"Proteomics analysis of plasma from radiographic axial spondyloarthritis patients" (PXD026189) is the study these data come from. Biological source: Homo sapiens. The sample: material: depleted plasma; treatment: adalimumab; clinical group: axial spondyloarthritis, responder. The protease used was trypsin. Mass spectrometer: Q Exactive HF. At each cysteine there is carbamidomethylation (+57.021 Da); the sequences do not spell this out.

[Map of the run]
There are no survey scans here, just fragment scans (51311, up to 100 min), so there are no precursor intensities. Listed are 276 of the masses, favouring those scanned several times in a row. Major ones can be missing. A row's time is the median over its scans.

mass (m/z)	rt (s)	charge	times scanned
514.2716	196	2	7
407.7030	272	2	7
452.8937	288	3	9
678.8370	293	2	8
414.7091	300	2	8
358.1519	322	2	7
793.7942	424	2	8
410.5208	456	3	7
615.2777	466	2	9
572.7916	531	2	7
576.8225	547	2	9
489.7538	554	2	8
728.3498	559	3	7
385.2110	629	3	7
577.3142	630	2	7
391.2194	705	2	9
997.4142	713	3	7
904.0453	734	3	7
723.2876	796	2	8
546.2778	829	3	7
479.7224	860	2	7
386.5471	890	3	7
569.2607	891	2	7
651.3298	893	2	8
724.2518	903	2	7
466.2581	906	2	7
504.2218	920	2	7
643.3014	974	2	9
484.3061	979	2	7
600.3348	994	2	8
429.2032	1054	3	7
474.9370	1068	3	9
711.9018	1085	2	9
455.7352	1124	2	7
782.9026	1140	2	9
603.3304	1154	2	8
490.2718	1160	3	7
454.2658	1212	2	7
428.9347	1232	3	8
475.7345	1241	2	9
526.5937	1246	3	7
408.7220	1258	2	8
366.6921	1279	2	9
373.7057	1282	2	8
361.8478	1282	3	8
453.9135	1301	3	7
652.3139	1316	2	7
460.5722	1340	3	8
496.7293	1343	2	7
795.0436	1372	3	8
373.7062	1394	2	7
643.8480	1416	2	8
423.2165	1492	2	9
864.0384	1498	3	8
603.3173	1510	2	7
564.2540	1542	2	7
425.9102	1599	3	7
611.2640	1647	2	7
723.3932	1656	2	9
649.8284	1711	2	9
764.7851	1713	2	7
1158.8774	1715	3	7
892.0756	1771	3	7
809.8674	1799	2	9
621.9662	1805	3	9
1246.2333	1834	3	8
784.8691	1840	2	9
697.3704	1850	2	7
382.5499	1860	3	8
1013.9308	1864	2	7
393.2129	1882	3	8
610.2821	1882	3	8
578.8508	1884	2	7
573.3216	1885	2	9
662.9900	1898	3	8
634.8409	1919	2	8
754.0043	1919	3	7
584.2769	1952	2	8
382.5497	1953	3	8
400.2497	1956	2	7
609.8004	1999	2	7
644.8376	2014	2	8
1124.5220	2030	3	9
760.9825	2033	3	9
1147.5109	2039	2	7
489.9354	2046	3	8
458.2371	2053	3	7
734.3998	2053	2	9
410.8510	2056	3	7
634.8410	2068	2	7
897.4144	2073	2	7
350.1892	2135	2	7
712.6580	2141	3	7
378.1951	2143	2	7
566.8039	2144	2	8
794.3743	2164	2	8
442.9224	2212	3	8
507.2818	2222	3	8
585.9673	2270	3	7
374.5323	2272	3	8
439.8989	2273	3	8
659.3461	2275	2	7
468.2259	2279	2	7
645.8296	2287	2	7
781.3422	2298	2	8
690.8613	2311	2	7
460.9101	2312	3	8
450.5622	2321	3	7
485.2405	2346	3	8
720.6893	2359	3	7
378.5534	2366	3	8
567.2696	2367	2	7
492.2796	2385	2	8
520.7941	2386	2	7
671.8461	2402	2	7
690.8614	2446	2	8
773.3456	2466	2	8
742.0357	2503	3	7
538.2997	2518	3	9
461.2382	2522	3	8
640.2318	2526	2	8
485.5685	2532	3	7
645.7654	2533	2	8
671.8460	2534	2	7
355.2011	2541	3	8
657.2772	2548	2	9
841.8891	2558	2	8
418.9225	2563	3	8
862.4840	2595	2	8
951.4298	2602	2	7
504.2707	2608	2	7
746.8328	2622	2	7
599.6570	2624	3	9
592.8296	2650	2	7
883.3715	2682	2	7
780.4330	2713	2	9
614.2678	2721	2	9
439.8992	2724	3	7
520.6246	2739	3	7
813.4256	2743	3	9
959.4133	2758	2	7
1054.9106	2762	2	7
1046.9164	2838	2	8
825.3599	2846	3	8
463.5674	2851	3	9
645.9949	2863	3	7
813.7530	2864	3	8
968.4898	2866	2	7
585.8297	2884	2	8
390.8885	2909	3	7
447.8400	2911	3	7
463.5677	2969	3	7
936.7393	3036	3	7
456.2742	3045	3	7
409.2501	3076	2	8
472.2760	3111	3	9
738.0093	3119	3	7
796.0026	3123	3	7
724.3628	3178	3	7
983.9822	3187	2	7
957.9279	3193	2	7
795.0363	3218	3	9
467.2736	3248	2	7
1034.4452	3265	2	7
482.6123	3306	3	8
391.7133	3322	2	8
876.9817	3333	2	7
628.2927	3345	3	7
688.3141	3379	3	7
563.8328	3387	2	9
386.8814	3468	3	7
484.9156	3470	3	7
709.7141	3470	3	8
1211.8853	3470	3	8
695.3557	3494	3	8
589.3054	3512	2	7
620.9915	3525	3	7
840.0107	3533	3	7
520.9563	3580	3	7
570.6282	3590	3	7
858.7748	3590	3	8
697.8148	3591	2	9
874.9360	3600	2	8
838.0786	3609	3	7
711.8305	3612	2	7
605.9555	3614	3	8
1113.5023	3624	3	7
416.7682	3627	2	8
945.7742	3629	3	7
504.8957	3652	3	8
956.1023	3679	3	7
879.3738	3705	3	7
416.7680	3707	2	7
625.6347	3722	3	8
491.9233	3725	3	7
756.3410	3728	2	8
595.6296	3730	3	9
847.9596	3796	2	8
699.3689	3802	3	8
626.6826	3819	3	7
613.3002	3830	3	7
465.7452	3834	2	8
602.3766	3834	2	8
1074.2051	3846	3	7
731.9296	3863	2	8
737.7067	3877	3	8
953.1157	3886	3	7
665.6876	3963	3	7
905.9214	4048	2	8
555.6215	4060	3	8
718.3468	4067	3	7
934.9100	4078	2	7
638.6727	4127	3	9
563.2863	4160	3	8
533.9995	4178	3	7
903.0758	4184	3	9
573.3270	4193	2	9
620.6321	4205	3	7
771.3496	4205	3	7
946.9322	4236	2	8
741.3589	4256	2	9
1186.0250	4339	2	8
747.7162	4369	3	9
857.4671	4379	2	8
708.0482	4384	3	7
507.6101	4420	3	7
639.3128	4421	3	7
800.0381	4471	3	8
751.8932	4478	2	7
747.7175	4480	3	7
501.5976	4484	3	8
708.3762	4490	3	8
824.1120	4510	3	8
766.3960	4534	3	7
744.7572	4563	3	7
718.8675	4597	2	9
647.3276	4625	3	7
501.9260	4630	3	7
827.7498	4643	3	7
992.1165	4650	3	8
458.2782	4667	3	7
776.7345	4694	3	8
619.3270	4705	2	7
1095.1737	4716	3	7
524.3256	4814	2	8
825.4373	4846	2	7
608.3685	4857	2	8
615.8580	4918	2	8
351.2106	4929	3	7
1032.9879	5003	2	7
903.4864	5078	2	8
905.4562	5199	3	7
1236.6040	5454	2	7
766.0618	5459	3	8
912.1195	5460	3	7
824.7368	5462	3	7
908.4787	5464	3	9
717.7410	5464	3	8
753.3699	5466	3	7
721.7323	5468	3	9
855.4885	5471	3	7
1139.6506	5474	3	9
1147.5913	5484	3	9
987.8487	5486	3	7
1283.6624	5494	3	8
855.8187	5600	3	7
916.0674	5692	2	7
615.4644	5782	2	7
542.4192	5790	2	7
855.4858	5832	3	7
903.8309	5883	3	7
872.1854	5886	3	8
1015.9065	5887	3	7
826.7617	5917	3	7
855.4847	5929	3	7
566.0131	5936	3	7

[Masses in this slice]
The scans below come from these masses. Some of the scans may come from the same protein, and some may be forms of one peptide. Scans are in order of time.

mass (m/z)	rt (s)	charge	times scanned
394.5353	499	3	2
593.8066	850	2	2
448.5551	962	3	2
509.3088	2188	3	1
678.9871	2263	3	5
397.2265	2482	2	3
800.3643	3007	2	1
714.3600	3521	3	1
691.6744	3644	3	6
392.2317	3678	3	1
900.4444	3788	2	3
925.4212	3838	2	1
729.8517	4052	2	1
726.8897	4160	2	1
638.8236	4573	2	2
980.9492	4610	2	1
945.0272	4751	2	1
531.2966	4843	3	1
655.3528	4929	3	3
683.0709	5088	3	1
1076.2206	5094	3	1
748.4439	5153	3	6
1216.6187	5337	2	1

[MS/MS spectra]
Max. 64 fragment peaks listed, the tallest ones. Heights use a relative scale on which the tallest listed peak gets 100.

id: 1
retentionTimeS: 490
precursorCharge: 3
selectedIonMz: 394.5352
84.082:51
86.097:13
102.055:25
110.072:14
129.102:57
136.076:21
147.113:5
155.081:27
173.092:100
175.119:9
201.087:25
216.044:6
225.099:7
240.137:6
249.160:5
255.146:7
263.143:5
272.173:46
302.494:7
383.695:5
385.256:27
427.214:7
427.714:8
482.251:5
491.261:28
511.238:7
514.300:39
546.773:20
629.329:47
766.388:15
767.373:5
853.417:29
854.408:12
Best candidate: AEKSHDELPR 0.99
Fragment assignments: {"84.082": "imm(K-NH3)", "86.097": "imm(L/I)", "102.055": "imm(E)", "110.072": "imm(H)", "173.092": "a2+", "175.119": "y1+", "201.087": "b2+", "225.099": "int. SH", "255.146": "y2-NH3+", "272.173": "y2+", "383.695": "y6++", "385.256": "y3+", "427.214": "y7++", "482.251": "y8-H2O++", "491.261": "y8++", "514.300": "y4+", "546.773": "y9-H2O++", "629.329": "y5+", "766.388": "y6+", "853.417": "y7+"}

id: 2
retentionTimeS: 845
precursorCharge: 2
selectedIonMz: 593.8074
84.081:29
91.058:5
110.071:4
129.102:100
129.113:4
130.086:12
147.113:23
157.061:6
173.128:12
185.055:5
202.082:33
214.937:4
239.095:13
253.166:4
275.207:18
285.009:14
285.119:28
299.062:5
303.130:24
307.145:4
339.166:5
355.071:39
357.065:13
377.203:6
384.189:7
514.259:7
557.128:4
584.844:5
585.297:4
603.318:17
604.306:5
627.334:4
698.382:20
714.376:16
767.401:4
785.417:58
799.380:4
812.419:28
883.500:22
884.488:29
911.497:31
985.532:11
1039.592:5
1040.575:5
Best candidate: SNTVASLHTEK 0.99
Fragment assignments: {"84.081": "imm(K-NH3)", "110.071": "imm(H)", "129.102": "y1-H2O+", "130.086": "y1-NH3+", "147.113": "y1+", "185.055": "b2-NH3+", "202.082": "b2+", "285.119": "b3-H2O+", "303.130": "b3+", "377.203": "y3+", "384.189": "b4-H2O+", "514.259": "y4+", "585.297": "p-NH3++", "714.376": "y6+", "767.401": "y7-H2O+", "785.417": "y7+", "884.488": "y8+", "985.532": "y9+"}

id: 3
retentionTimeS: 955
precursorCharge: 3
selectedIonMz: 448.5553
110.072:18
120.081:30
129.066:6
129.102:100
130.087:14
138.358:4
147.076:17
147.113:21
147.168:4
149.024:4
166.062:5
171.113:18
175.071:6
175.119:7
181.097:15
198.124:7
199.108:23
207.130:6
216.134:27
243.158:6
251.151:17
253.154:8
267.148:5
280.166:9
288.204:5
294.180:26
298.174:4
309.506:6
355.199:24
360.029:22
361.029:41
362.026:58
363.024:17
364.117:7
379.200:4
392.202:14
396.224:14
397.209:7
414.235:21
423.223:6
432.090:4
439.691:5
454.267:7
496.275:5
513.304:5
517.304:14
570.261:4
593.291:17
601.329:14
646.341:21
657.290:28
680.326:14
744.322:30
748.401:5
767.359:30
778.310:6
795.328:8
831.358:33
Best candidate: SKPTVSSSM[Oxidation]EFK 0.99
Fragment assignments: {"120.081": "imm(F)", "129.102": "y1-H2O+", "130.087": "y1-NH3+", "147.113": "y1+", "198.124": "b2-H2O+", "199.108": "b2-NH3+", "216.134": "b2+", "280.166": "int. PTV-H2O", "294.180": "y2+", "298.174": "int. PTV", "364.117": "int. SM[Oxidation]E", "396.224": "b4-H2O+", "397.209": "b4-NH3+", "414.235": "b4+", "423.223": "y3+", "496.275": "b5-NH3+", "513.304": "b5+", "570.261": "y4+", "593.291": "y5-CH4SO+", "657.290": "y5+", "680.326": "y6-CH4SO+", "744.322": "y6+", "767.359": "y7-CH4SO+", "831.358": "y7+"}

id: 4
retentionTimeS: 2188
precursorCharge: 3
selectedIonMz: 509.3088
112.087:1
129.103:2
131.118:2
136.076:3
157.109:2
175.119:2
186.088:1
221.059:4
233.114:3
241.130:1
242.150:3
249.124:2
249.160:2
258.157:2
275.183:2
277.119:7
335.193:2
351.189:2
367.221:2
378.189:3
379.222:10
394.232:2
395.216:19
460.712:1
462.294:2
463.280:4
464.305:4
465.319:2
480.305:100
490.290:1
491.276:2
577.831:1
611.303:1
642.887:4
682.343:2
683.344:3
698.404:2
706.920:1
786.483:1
Best candidate: IQIQEKLQQ[Deamidated]LKR 0.30 or IQIQEKLQ[Deamidated]QLKR 0.25 or other 0.45
Fragment assignments under the best match: {"112.087": "imm(R-NH3)", "157.109": "y1-H2O+", "175.119": "y1+", "242.150": "b2+", "577.831": "y9-NH3++", "642.887": "y10++", "698.404": "y11-NH3++", "706.920": "y11++", "786.483": "y6+"}

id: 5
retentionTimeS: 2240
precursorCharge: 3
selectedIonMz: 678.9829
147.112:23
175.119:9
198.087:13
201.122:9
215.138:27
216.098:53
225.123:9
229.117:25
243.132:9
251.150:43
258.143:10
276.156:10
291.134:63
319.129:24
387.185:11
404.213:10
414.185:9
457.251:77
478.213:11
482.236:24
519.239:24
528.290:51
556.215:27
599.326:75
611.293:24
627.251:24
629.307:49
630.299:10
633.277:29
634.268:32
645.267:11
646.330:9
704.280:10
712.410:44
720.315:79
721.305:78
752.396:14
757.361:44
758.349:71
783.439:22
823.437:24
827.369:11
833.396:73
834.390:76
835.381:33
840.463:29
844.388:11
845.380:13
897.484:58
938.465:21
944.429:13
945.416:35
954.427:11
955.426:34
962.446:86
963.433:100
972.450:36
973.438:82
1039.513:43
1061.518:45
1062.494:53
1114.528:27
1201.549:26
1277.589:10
Best candidate: IHSGSFQ[Deamidated]SQVELSN[Deamidated]DQEK 0.90
Fragment assignments: {"147.112": "y1+", "198.087": "int. SQ-H2O", "201.122": "int. LS", "215.138": "int. EL-CO", "216.098": "int. SQ", "225.123": "int. EL-H2O", "229.117": "int. VE", "243.132": "int. EL", "251.150": "b2+", "258.143": "y2-H2O+", "276.156": "y2+", "387.185": "y3-NH3+", "404.213": "y3+", "414.185": "b8-H2O++", "478.213": "b9-H2O++", "482.236": "b5+", "519.239": "y4+", "611.293": "b6-H2O+", "629.307": "b6+", "630.299": "y11-H2O++", "634.268": "y5+", "704.280": "y6-NH3+", "721.305": "y6+", "758.349": "b7+", "827.369": "b8-H2O+", "834.390": "y7+", "845.380": "b8+", "945.416": "y8-H2O+", "955.426": "b9-H2O+", "963.433": "y8+", "973.438": "b9+", "1062.494": "y9+", "1201.549": "b11+", "1277.589": "y11+"}

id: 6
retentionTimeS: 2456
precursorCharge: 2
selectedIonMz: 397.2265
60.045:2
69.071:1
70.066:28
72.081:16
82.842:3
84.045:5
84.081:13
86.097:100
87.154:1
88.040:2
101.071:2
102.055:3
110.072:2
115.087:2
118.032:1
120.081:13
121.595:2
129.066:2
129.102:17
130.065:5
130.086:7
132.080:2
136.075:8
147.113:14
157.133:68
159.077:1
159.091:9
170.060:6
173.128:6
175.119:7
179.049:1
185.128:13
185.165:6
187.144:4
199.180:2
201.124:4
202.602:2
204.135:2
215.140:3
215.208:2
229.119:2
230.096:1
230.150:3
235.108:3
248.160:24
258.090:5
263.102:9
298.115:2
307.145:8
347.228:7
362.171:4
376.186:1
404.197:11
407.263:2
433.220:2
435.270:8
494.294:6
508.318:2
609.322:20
Best candidate: ALDFVTK 0.98
Fragment assignments: {"72.081": "imm(V)", "84.081": "imm(K-NH3)", "86.097": "imm(L/I)", "88.040": "imm(D)", "120.081": "imm(F)", "129.102": "y1-H2O+", "130.086": "y1-NH3+", "147.113": "y1+", "157.133": "a2+", "173.128": "int. VT-CO", "185.128": "b2+", "201.124": "int. VT", "229.119": "int. LD", "230.150": "y2-H2O+", "235.108": "int. DF-CO", "248.160": "y2+", "263.102": "int. DF", "347.228": "y3+", "362.171": "int. DFV", "376.186": "int. LDF", "494.294": "y4+", "609.322": "y5+"}

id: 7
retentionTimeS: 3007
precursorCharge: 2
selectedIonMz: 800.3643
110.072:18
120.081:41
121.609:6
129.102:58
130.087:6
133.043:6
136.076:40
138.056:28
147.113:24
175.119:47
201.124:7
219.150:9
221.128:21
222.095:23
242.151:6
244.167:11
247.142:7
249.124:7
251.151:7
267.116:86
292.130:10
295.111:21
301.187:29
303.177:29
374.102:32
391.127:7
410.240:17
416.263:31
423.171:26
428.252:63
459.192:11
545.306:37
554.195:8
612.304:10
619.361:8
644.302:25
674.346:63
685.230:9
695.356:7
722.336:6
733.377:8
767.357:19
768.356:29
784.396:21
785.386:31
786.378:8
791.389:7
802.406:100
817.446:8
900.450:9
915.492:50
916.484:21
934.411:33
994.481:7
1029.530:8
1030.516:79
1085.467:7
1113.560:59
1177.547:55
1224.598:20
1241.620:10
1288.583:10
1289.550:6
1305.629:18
Best candidate: MYQM[Oxidation]DIQQ[Deamidated]ELQR 0.99
Fragment assignments: {"136.076": "imm(Y)", "175.119": "y1+", "242.151": "int. IQ", "267.116": "a2+", "292.130": "int. YQ", "295.111": "b2+", "303.177": "y2+", "391.127": "int. QM[Oxidation]D", "416.263": "y3+", "423.171": "b3+", "545.306": "y4+", "554.195": "int. YQM[Oxidation]D", "644.302": "y10-H2O++", "674.346": "y5+", "685.230": "b5+", "784.396": "y6-H2O+", "785.386": "y6-NH3+", "802.406": "y6+", "915.492": "y7+", "1030.516": "y8+", "1113.560": "y9-CH4SO+", "1177.547": "y9+", "1241.620": "y10-CH4SO+", "1288.583": "y10-NH3+", "1305.629": "y10+"}

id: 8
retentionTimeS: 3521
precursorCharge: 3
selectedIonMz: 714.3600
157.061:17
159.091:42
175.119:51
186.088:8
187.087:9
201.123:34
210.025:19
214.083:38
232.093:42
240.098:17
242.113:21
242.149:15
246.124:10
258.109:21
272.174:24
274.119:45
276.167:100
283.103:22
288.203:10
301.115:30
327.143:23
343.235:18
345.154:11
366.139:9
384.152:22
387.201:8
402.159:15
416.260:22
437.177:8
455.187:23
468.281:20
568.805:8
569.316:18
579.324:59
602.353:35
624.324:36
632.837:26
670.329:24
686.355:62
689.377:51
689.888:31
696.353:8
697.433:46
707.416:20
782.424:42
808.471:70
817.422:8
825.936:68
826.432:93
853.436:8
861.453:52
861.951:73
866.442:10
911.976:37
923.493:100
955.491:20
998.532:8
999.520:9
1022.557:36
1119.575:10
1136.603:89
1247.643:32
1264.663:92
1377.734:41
Best candidate: SGSSTASWIQNVDTKYQIR 0.99
Fragment assignments: {"159.091": "imm(W)", "175.119": "y1+", "214.083": "b3-H2O+", "232.093": "b3+", "242.149": "int. IQ", "246.124": "int. SW-CO", "274.119": "int. SW", "288.203": "y2+", "301.115": "b4-H2O+", "327.143": "int. ASW-H2O", "345.154": "int. ASW", "387.201": "int. SWI", "402.159": "b5-H2O+", "416.260": "y3+", "568.805": "y9++", "579.324": "y4+", "624.324": "y10-NH3++", "632.837": "y10++", "689.377": "y11++", "707.416": "y5+", "782.424": "y12++", "808.471": "y6+", "817.422": "y13-NH3++", "825.936": "y13++", "826.432": "y13++ iso1", "861.453": "y14++", "861.951": "y14++ iso1", "911.976": "y15++", "923.493": "y7+", "955.491": "y16++", "1022.557": "y8+", "1119.575": "y9-NH3+", "1136.603": "y9+", "1247.643": "y10-NH3+", "1264.663": "y10+"}

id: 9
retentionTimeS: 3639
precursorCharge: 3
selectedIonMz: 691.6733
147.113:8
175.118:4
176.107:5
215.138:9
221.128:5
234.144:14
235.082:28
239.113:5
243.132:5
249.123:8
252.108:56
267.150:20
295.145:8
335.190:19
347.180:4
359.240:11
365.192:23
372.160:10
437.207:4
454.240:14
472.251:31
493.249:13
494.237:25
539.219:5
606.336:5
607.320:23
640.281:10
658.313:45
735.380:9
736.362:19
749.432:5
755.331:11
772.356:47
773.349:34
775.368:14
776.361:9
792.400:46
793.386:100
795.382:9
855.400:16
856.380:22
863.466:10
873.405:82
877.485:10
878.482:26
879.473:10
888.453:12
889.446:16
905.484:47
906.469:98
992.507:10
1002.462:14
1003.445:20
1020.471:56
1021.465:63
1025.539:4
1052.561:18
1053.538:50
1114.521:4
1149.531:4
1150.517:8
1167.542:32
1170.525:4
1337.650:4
Best candidate: NHLQ[Deamidated]LEGLFFTNGEHTSK 0.90
Fragment assignments: {"147.113": "y1+", "215.138": "int. LQ[Deamidated]-CO", "221.128": "int. FT-CO", "234.144": "y2+", "235.082": "b2-NH3+", "239.113": "int. HT", "243.132": "int. LQ[Deamidated]", "249.123": "int. FT", "252.108": "b2+", "267.150": "int. FF-CO", "295.145": "int. FF", "335.190": "y3+", "347.180": "b3-H2O+", "365.192": "b3+", "437.207": "y8++", "454.240": "y4-H2O+", "472.251": "y4+", "494.237": "b4+", "607.320": "b5+", "658.313": "y6+", "736.362": "b6+", "755.331": "y7-NH3+", "772.356": "y7+", "775.368": "b7-H2O+", "776.361": "b7-NH3+", "793.386": "b7+", "855.400": "y8-H2O+", "856.380": "y8-NH3+", "873.405": "y8+", "888.453": "b8-H2O+", "889.446": "b8-NH3+", "906.469": "b8+", "1002.462": "y9-H2O+", "1003.445": "y9-NH3+", "1020.471": "y9+", "1025.539": "a9+", "1053.538": "b9+", "1149.531": "y10-H2O+", "1150.517": "y10-NH3+", "1167.542": "y10+", "1337.650": "y12+"}

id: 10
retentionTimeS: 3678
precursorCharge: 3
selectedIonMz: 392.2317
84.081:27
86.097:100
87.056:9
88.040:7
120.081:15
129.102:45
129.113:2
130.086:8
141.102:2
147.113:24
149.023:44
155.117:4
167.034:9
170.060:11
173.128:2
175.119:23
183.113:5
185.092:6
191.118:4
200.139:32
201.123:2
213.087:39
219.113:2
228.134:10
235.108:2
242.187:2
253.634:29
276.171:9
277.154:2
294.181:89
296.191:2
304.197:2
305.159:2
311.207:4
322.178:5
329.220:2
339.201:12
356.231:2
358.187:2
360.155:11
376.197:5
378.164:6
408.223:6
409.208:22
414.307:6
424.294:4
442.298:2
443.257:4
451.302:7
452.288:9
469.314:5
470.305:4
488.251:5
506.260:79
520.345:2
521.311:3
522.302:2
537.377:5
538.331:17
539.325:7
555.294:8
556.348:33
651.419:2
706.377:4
Best candidate: NLKLSLPDFK 0.99
Fragment assignments: {"84.081": "imm(K-NH3)", "86.097": "imm(L/I)", "87.056": "a1+", "88.040": "imm(D)", "120.081": "imm(F)", "129.102": "y1-H2O+", "130.086": "y1-NH3+", "147.113": "y1+", "173.128": "int. LS-CO", "183.113": "int. LS-H2O", "185.092": "int. PD-CO", "200.139": "a2+", "201.123": "int. LS", "213.087": "int. PD", "228.134": "b2+", "242.187": "int. LK", "253.634": "y4++", "276.171": "y2-H2O+", "277.154": "y2-NH3+", "294.181": "y2+", "311.207": "int. KLS-H2O", "329.220": "int. KLS", "339.201": "b3-NH3+", "356.231": "b3+", "360.155": "int. PDF", "409.208": "y3+", "451.302": "b4-H2O+", "452.288": "b4-NH3+", "469.314": "b4+", "488.251": "y4-H2O+", "506.260": "y4+", "538.331": "b5-H2O+", "539.325": "b5-NH3+", "556.348": "b5+", "651.419": "b6-H2O+", "706.377": "y6+"}

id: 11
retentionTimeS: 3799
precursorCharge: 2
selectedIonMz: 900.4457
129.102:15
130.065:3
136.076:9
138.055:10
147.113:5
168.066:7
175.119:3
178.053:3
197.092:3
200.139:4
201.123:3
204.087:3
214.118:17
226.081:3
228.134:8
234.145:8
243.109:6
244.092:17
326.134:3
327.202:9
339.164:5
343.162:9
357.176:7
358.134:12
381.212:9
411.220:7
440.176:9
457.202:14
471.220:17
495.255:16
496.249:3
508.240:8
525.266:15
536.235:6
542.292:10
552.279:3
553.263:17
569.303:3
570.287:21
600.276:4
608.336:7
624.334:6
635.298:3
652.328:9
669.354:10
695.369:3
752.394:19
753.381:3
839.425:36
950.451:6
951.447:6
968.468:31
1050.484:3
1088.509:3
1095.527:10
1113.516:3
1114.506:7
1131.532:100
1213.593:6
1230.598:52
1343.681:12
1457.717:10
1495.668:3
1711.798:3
Best candidate: VNQ[Deamidated]NLVYESGSLNFSK 0.98
Fragment assignments: {"129.102": "y1-H2O+", "136.076": "imm(Y)", "147.113": "y1+", "197.092": "b2-NH3+", "200.139": "int. NL-CO", "201.123": "int. SL", "214.118": "b2+", "228.134": "int. NL", "234.145": "y2+", "244.092": "int. NQ[Deamidated]", "326.134": "b3-NH3+", "327.202": "int. NLV", "343.162": "b3+", "357.176": "int. Q[Deamidated]NL", "358.134": "int. NQ[Deamidated]N", "381.212": "y3+", "440.176": "b4-NH3+", "457.202": "b4+", "471.220": "int. NQ[Deamidated]NL", "495.255": "y4+", "542.292": "a5+", "552.279": "b5-H2O+", "553.263": "b5-NH3+", "570.287": "b5+", "608.336": "y5+", "652.328": "b6-NH3+", "669.354": "b6+", "695.369": "y6+", "752.394": "y7+", "839.425": "y8+", "950.451": "y9-H2O+", "951.447": "y9-NH3+", "968.468": "y9+", "1113.516": "y10-H2O+", "1114.506": "y10-NH3+", "1131.532": "y10+", "1230.598": "y11+", "1343.681": "y12+", "1457.717": "y13+"}

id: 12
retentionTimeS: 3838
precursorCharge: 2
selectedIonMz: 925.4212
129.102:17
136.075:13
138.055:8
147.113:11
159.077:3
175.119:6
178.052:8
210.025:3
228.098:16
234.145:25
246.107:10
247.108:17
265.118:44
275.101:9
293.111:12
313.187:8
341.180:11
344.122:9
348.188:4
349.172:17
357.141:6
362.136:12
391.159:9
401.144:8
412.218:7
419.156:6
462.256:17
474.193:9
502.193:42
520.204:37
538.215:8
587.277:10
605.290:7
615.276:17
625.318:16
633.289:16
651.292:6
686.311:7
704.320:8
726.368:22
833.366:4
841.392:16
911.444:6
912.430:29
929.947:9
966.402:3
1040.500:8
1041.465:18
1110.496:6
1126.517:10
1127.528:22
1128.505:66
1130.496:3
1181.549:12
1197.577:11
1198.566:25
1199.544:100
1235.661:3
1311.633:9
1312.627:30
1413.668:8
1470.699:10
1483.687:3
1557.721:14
Best candidate: EYSGTIASEAN[Deamidated]TYLN[Deamidated]SK 0.99
Fragment assignments: {"129.102": "y1-H2O+", "136.075": "imm(Y)", "147.113": "y1+", "159.077": "int. GT", "228.098": "int. SGT-H2O", "234.145": "y2+", "246.107": "int. SGT", "265.118": "a2+", "275.101": "b2-H2O+", "293.111": "b2+", "349.172": "y3+", "362.136": "b3-H2O+", "419.156": "b4-H2O+", "462.256": "y4+", "520.204": "b5-H2O+", "538.215": "b5+", "625.318": "y5+", "633.289": "b6-H2O+", "651.292": "b6+", "704.320": "b7-H2O+", "726.368": "y6+", "841.392": "y7+", "912.430": "y8+", "1041.465": "y9+", "1110.496": "y10-H2O+", "1128.505": "y10+", "1199.544": "y11+", "1312.627": "y12+", "1413.668": "y13+", "1470.699": "y14+", "1557.721": "y15+"}

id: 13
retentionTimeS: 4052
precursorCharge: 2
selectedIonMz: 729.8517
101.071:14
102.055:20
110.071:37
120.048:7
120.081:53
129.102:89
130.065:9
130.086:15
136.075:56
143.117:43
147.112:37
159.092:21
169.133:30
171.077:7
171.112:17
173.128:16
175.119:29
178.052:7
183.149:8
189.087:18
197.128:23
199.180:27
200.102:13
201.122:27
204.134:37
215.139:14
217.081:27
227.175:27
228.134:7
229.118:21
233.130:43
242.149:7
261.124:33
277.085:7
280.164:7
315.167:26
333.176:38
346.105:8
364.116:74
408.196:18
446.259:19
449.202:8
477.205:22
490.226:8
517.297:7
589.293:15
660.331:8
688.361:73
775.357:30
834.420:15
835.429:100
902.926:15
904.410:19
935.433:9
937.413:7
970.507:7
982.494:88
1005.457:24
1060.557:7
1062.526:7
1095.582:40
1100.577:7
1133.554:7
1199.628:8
Best candidate: SEM[Oxidation]LFFGNAIEGK 0.99
Fragment assignments: {"102.055": "imm(E)", "120.081": "imm(F)", "129.102": "y1-H2O+", "130.086": "y1-NH3+", "147.112": "y1+", "189.087": "a2+", "204.134": "y2+", "217.081": "b2+", "233.130": "int. M[Oxidation]L-CO", "261.124": "int. M[Oxidation]L", "277.085": "int. EM[Oxidation]", "315.167": "y3-H2O+", "333.176": "y3+", "346.105": "b3-H2O+", "364.116": "b3+", "408.196": "int. M[Oxidation]LF", "446.259": "y4+", "477.205": "b4+", "517.297": "y5+", "688.361": "y7+", "835.429": "y8+", "982.494": "y9+", "1062.526": "b10-CH4SO+", "1095.582": "y10+"}

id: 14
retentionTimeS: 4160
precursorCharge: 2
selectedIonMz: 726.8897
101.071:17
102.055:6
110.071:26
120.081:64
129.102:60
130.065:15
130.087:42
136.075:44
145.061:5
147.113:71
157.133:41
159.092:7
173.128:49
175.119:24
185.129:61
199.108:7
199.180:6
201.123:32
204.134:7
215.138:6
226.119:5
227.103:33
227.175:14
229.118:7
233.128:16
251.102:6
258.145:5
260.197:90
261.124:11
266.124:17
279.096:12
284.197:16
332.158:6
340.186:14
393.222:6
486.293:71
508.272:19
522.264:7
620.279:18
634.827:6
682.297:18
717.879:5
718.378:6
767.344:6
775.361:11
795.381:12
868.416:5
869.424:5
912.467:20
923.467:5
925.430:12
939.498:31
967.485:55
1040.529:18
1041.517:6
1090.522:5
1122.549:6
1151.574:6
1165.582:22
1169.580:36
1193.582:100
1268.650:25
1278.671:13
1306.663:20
Best candidate: no confident match

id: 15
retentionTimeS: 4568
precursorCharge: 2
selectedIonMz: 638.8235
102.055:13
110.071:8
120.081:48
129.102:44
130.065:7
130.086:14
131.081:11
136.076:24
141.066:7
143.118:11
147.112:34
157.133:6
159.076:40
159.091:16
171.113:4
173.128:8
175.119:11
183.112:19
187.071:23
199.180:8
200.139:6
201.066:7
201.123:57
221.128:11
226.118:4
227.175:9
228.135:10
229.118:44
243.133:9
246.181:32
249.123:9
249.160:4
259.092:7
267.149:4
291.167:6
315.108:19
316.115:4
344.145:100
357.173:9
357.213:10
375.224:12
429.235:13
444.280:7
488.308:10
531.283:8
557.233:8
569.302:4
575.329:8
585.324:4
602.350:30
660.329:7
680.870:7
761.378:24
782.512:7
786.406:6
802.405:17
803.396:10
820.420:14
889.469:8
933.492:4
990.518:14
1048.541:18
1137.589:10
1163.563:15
Best candidate: IDDIW[Dioxidation]NLEVK 0.90
Fragment assignments: {"102.055": "imm(E)", "129.102": "y1-H2O+", "130.086": "y1-NH3+", "147.112": "y1+", "159.091": "imm(W)", "200.139": "int. NL-CO", "201.123": "a2+", "228.135": "int. NL", "229.118": "b2+", "243.133": "int. LE", "246.181": "y2+", "344.145": "b3+", "357.173": "int. NLE", "357.213": "y3-H2O+", "375.224": "y3+", "488.308": "y4+", "585.324": "y5-NH3+", "602.350": "y5+", "802.405": "y6-H2O+", "803.396": "y6-NH3+", "820.420": "y6+", "1163.563": "y9+"}

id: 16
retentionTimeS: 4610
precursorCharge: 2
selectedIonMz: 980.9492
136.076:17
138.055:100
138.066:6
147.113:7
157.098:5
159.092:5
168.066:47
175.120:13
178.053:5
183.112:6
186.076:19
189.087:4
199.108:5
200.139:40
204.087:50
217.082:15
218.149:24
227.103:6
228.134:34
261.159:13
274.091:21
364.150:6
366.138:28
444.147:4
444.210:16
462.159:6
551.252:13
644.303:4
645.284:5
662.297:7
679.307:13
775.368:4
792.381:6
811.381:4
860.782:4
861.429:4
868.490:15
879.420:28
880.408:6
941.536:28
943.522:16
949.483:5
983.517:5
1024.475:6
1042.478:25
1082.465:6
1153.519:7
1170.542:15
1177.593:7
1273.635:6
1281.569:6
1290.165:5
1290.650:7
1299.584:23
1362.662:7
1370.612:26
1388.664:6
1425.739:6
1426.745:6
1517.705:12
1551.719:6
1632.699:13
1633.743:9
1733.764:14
Best candidate: NLTDFAEQYSIQDW[Dioxidation]AK 0.90
Fragment assignments: {"136.076": "imm(Y)", "147.113": "y1+", "159.092": "imm(W)", "189.087": "int. TD-CO", "200.139": "a2+", "217.082": "int. TD", "218.149": "y2+", "228.134": "b2+", "364.150": "int. TDF", "444.210": "b4+", "462.159": "int. QDW[Dioxidation]", "551.252": "y4+", "644.303": "b6-H2O+", "645.284": "b6-NH3+", "679.307": "y5+", "775.368": "y6-NH3+", "792.381": "y6+", "879.420": "y7+", "1024.475": "y8-H2O+", "1042.478": "y8+", "1082.465": "b9+", "1153.519": "y9-NH3+", "1170.542": "y9+", "1281.569": "y10-H2O+", "1299.584": "y10+", "1370.612": "y11+", "1517.705": "y12+", "1632.699": "y13+", "1733.764": "y14+"}

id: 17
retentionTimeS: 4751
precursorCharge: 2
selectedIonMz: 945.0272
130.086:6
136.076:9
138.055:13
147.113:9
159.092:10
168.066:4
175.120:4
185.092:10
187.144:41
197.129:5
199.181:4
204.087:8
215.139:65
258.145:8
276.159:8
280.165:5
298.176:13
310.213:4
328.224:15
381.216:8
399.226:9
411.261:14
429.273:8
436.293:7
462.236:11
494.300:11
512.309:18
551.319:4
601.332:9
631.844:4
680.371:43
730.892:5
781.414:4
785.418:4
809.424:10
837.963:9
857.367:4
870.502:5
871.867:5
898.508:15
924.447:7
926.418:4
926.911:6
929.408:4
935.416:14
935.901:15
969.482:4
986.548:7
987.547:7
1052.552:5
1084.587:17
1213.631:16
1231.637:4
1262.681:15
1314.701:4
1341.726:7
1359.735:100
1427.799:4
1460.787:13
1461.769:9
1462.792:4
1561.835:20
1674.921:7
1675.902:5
Best candidate: TIITTPPLKDFSLWEK 0.99
Fragment assignments: {"130.086": "y1-NH3+", "147.113": "y1+", "159.092": "imm(W)", "187.144": "a2+", "197.129": "b2-H2O+", "215.139": "b2+", "258.145": "y2-H2O+", "276.159": "y2+", "310.213": "b3-H2O+", "328.224": "b3+", "411.261": "b4-H2O+", "429.273": "b4+", "436.293": "int. PPLK", "462.236": "y3+", "512.309": "b5-H2O+", "551.319": "int. PPLKD", "601.332": "int. PLKDF", "631.844": "y10++", "680.371": "y11++", "730.892": "y12++", "781.414": "y13++", "809.424": "y6+", "837.963": "y14++", "924.447": "y7+", "1052.552": "y8+", "1262.681": "y10+", "1341.726": "y11-H2O+", "1359.735": "y11+", "1427.799": "b13+", "1460.787": "y12+", "1561.835": "y13+", "1674.921": "y14+"}

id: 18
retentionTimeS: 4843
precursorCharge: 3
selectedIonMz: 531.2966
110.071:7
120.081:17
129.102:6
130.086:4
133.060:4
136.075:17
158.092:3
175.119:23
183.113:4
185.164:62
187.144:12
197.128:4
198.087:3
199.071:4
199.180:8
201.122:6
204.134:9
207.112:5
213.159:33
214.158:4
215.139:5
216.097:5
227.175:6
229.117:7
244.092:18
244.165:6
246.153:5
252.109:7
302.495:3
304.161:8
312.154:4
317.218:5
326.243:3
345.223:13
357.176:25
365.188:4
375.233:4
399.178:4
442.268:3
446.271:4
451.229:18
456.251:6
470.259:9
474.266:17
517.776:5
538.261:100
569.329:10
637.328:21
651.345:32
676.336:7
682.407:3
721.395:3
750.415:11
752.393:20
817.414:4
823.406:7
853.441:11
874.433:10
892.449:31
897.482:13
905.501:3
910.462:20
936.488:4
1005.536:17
Best candidate: VLLDQLGTTISFER 0.99
Fragment assignments: {"120.081": "imm(F)", "158.092": "y1-NH3+", "175.119": "y1+", "183.113": "int. IS-H2O", "185.164": "a2+", "187.144": "int. TI-CO", "197.128": "int. TI-H2O", "199.180": "int. LL-CO", "201.122": "int. IS", "213.159": "b2+", "215.139": "int. TI", "216.097": "int. DQ-CO", "227.175": "int. LL", "229.117": "int. LD", "244.092": "int. DQ", "304.161": "y2+", "326.243": "b3+", "357.176": "int. LDQ", "451.229": "y3+", "470.259": "int. LLDQ", "538.261": "y4+", "569.329": "b5+", "651.345": "y5+", "682.407": "b6+", "752.393": "y6+", "853.441": "y7+", "892.449": "y8-H2O+", "910.462": "y8+", "1005.536": "y9-H2O+"}
Looks chimeric with: ESLLNHFLYEVAR/3 at m/z 530.95, with y3+ 345.223, y4+ 474.266, y5+ 637.328, y6+ 750.415, y7+ 897.482

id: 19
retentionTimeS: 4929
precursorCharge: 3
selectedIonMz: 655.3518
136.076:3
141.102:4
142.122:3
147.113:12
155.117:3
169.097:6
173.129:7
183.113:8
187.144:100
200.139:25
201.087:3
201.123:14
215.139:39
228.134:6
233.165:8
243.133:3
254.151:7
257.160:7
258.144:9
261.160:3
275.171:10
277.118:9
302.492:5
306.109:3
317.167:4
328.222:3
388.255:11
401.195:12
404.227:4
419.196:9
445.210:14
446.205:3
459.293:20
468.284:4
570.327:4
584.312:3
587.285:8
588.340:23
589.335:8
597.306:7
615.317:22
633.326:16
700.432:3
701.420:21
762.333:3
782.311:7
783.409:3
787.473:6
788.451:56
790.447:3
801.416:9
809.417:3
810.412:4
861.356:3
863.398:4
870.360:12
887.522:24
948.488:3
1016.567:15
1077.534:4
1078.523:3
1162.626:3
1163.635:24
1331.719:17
Best candidate: TILGTM[Oxidation]PAFEVSLQ[Deamidated]ALQK 0.99
Fragment assignments: {"141.102": "int. PA-CO", "147.113": "y1+", "169.097": "int. PA", "173.129": "int. SL-CO", "183.113": "int. SL-H2O", "187.144": "a2+", "201.087": "int. Q[Deamidated]A", "201.123": "int. SL", "215.139": "b2+", "243.133": "int. LQ[Deamidated]", "257.160": "y2-H2O+", "258.144": "y2-NH3+", "275.171": "y2+", "277.118": "int. FE", "306.109": "int. GTM[Oxidation]", "328.222": "b3+", "388.255": "y3+", "419.196": "int. LGTM[Oxidation]", "445.210": "int. PAFE", "459.293": "y4+", "468.284": "b5-H2O+", "588.340": "y5+", "615.317": "b6-H2O+", "633.326": "b6+", "701.420": "y6+", "783.409": "b8-H2O+", "788.451": "y7+", "801.416": "b8+", "810.412": "y15-NH3++", "887.522": "y8+", "948.488": "b9+", "1016.567": "y9+", "1077.534": "b10+", "1163.635": "y10+", "1331.719": "y12+"}

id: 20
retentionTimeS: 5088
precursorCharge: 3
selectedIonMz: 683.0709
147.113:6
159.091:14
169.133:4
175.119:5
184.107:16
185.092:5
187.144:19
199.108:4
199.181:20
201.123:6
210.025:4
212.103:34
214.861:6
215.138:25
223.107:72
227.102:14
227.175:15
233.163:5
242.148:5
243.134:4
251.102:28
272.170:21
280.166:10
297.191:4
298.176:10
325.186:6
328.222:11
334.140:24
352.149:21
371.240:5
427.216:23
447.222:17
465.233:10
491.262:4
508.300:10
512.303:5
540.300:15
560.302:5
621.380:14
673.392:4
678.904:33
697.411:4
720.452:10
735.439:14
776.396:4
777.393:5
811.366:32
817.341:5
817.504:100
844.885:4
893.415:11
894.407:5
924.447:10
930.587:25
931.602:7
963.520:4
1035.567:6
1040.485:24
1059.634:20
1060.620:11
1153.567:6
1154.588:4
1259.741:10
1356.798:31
Best candidate: SYTLILPSLELPVLHVPR 0.99
Fragment assignments: {"175.119": "y1+", "185.092": "int. PS", "187.144": "int. TL-CO", "199.181": "int. LI-CO", "201.123": "int. SL", "215.138": "int. TL", "223.107": "a2+", "227.175": "int. LI", "243.134": "int. LE", "251.102": "b2+", "272.170": "y2+", "280.166": "int. LPS-H2O", "298.176": "int. LPS", "328.222": "int. TLI", "334.140": "b3-H2O+", "352.149": "b3+", "371.240": "y3+", "427.216": "int. PSLE", "447.222": "b4-H2O+", "465.233": "b4+", "508.300": "y4+", "540.300": "int. PSLEL", "560.302": "b5-H2O+", "621.380": "y5+", "673.392": "b6-H2O+", "678.904": "y12++", "720.452": "y6+", "735.439": "y13++", "817.504": "y7+", "930.587": "y8+", "1059.634": "y9+", "1259.741": "y11+", "1356.798": "y12+"}

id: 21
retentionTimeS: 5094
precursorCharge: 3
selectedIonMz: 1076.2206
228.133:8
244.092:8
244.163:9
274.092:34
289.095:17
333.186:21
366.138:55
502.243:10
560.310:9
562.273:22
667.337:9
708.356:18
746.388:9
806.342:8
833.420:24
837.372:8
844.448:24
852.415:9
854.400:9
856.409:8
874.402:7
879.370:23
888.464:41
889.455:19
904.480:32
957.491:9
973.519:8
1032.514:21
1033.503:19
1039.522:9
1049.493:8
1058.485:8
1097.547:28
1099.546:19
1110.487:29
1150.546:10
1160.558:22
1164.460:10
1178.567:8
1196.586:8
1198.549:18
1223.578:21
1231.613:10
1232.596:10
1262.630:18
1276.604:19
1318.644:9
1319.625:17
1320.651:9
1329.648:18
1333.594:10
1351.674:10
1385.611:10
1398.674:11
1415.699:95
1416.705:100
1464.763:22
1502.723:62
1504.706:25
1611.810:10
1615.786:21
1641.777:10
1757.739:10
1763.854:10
Best candidate: LTGKIDFLNN[Deamidated]YALFLSPSAQQASWQVSAR 0.55 or LTGKIDFLN[Deamidated]NYALFLSPSAQQASWQVSAR 0.35
Fragment assignments under the best match: {"244.163": "a3+", "333.186": "y3+", "560.310": "y5+", "667.337": "b12-H2O++", "708.356": "y13++", "746.388": "y6+", "833.420": "y7+", "1032.514": "y9+", "1160.558": "y10+", "1231.613": "y11+", "1232.596": "b23-NH3++", "1262.630": "b11-H2O+", "1318.644": "y12+", "1351.674": "b12+", "1398.674": "y13-NH3+", "1415.699": "y13+", "1416.705": "y13+ iso1", "1464.763": "b13+", "1502.723": "y14+", "1611.810": "b14+", "1615.786": "y15+"}

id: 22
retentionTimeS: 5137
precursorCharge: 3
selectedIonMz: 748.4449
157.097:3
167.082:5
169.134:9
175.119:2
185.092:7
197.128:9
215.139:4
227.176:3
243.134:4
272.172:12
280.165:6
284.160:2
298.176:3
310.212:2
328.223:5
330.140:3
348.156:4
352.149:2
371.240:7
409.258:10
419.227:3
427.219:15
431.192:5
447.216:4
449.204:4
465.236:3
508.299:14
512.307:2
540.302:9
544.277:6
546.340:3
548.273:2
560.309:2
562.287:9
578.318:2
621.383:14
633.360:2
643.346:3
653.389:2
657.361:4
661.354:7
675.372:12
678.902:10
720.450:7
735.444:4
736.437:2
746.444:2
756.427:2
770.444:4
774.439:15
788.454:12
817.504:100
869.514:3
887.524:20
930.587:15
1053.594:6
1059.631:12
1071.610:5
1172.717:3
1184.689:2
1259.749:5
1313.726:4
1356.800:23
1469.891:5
Compared with scan 20, the neutral mass is about 196.12 Da heavier. Shared peaks include that scan's y6+, y7+, y8+, y9+, y11+, y12+, y12++ and y13++. Moved by the same mass: scan 20's b3+ to 548.273 (b5+ here), b4+ to 661.354 (b6+ here).
Best candidate: VPSYTLILPSLELPVLHVPR 0.98
Fragment assignments: {"157.097": "int. PS-CO", "167.082": "int. PS-H2O", "169.134": "a2+", "175.119": "y1+", "185.092": "int. PS", "197.128": "b2+", "215.139": "int. TL", "227.176": "int. LI", "243.134": "int. LE", "272.172": "y2+", "280.165": "int. LPS-H2O", "284.160": "b3+", "298.176": "int. LPS", "310.212": "int. LPV", "328.223": "int. TLI", "348.156": "int. PSY", "352.149": "int. SYT", "371.240": "y3+", "409.258": "y7++", "427.219": "int. PSLE", "449.204": "int. PSYT", "465.236": "int. SYTL", "508.299": "y4+", "540.302": "int. PSLEL", "546.340": "int. PVLHV", "548.273": "b5+", "562.287": "int. PSYTL", "621.383": "y5+", "633.360": "a6+", "643.346": "b6-H2O+", "661.354": "b6+", "675.372": "int. PSYTLI", "678.902": "y12++", "720.450": "y6+", "735.444": "y13++", "746.444": "a7+", "756.427": "b7-H2O+", "774.439": "b7+", "817.504": "y7+", "869.514": "b8-H2O+", "887.524": "b8+", "930.587": "y8+", "1053.594": "b10-H2O+", "1059.631": "y9+", "1071.610": "b10+", "1172.717": "y10+", "1184.689": "b11+", "1259.749": "y11+", "1313.726": "b12+", "1356.800": "y12+", "1469.891": "y13+"}

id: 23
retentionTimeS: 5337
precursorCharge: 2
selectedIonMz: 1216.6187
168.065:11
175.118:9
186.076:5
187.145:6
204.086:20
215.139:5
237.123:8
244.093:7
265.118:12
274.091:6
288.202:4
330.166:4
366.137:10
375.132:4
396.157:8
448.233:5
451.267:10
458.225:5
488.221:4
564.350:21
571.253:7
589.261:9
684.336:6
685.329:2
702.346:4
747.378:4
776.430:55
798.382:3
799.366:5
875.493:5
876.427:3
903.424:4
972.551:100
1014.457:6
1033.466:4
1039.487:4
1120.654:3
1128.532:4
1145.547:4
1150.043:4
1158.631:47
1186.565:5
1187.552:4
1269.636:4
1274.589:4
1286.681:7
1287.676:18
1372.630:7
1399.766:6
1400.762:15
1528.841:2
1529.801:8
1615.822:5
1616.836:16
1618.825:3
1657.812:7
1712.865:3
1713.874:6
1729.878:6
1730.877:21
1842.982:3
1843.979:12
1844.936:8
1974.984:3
Best candidate: TIDQMLNSELQ[Deamidated]WPVPDIYLR 0.99
Fragment assignments: {"175.118": "y1+", "187.145": "a2+", "215.139": "b2+", "244.093": "int. DQ", "288.202": "y2+", "330.166": "b3+", "375.132": "int. DQM", "451.267": "y3+", "458.225": "b4+", "488.221": "int. IDQM", "564.350": "y4+", "571.253": "b5-H2O+", "589.261": "b5+", "684.336": "b6-H2O+", "685.329": "b6-NH3+", "702.346": "b6+", "776.430": "y6+", "798.382": "b7-H2O+", "799.366": "b7-NH3+", "875.493": "y7+", "903.424": "b8+", "972.551": "y8+", "1014.457": "b9-H2O+", "1128.532": "b10-NH3+", "1145.547": "b10+", "1158.631": "y9+", "1274.589": "b11+", "1287.676": "y10+", "1400.762": "y11+", "1529.801": "y12+", "1616.836": "y13+", "1712.865": "y14-H2O+", "1713.874": "y14-H2O+ iso1", "1730.877": "y14+", "1843.979": "y15+", "1974.984": "y16+"}

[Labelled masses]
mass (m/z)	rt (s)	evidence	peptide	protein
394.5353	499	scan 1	AEKSHDELPR	APOB
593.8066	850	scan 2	SNTVASLHTEK	APOB
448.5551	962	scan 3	SKPTVSSSM[Oxidation]EFK	APOB
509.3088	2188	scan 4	IQIQEKLQQ[Deamidated]LKR (only a guess)	APOB, if the peptide is right
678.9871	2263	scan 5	IHSGSFQ[Deamidated]SQVELSN[Deamidated]DQEK	APOB
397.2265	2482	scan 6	ALDFVTK	APOB
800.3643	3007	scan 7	MYQM[Oxidation]DIQQ[Deamidated]ELQR	APOB
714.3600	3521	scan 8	SGSSTASWIQNVDTKYQIR	APOB
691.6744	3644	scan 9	NHLQ[Deamidated]LEGLFFTNGEHTSK	APOB
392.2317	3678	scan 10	NLKLSLPDFK	APOB
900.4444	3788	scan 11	VNQ[Deamidated]NLVYESGSLNFSK	APOB
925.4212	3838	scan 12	EYSGTIASEAN[Deamidated]TYLN[Deamidated]SK	APOB
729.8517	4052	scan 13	SEM[Oxidation]LFFGNAIEGK	APOB
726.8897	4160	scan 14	unknown	-
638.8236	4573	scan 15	IDDIW[Dioxidation]NLEVK	APOB
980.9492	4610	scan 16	NLTDFAEQYSIQDW[Dioxidation]AK	APOB
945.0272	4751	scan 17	TIITTPPLKDFSLWEK	APOB
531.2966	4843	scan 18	VLLDQLGTTISFER	APOB
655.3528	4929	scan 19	TILGTM[Oxidation]PAFEVSLQ[Deamidated]ALQK	APOB
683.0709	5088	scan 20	SYTLILPSLELPVLHVPR	APOB
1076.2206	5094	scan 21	LTGKIDFLNN[Deamidated]YALFLSPSAQQASWQVSAR (site uncertain)	APOB
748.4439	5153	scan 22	VPSYTLILPSLELPVLHVPR	APOB
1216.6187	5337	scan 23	TIDQMLNSELQ[Deamidated]WPVPDIYLR	APOB

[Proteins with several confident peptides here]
- Scans 1, 2, 3, 5, 6, 7, 8, 9, 10, 11, 12, 13, 15, 16, 17, 18, 19, 20, 21, 22 and 23: 21 peptides of Apolipoprotein B-100 (APOB, P04114). These scans cover residues 2241-2259, 2296-2309, 2523-2534, 2560-2575, 2592-2609, 2675-2694, 2841-2864, 2970-2985, 3064-3092, 3140-3155, 3215-3221, 3235-3244, 3292-3321, 3450-3461, 3508-3524, 3538-3547, 3569-3586 and 3639-3656 of its 4563 residues. Scan 4 may belong here too.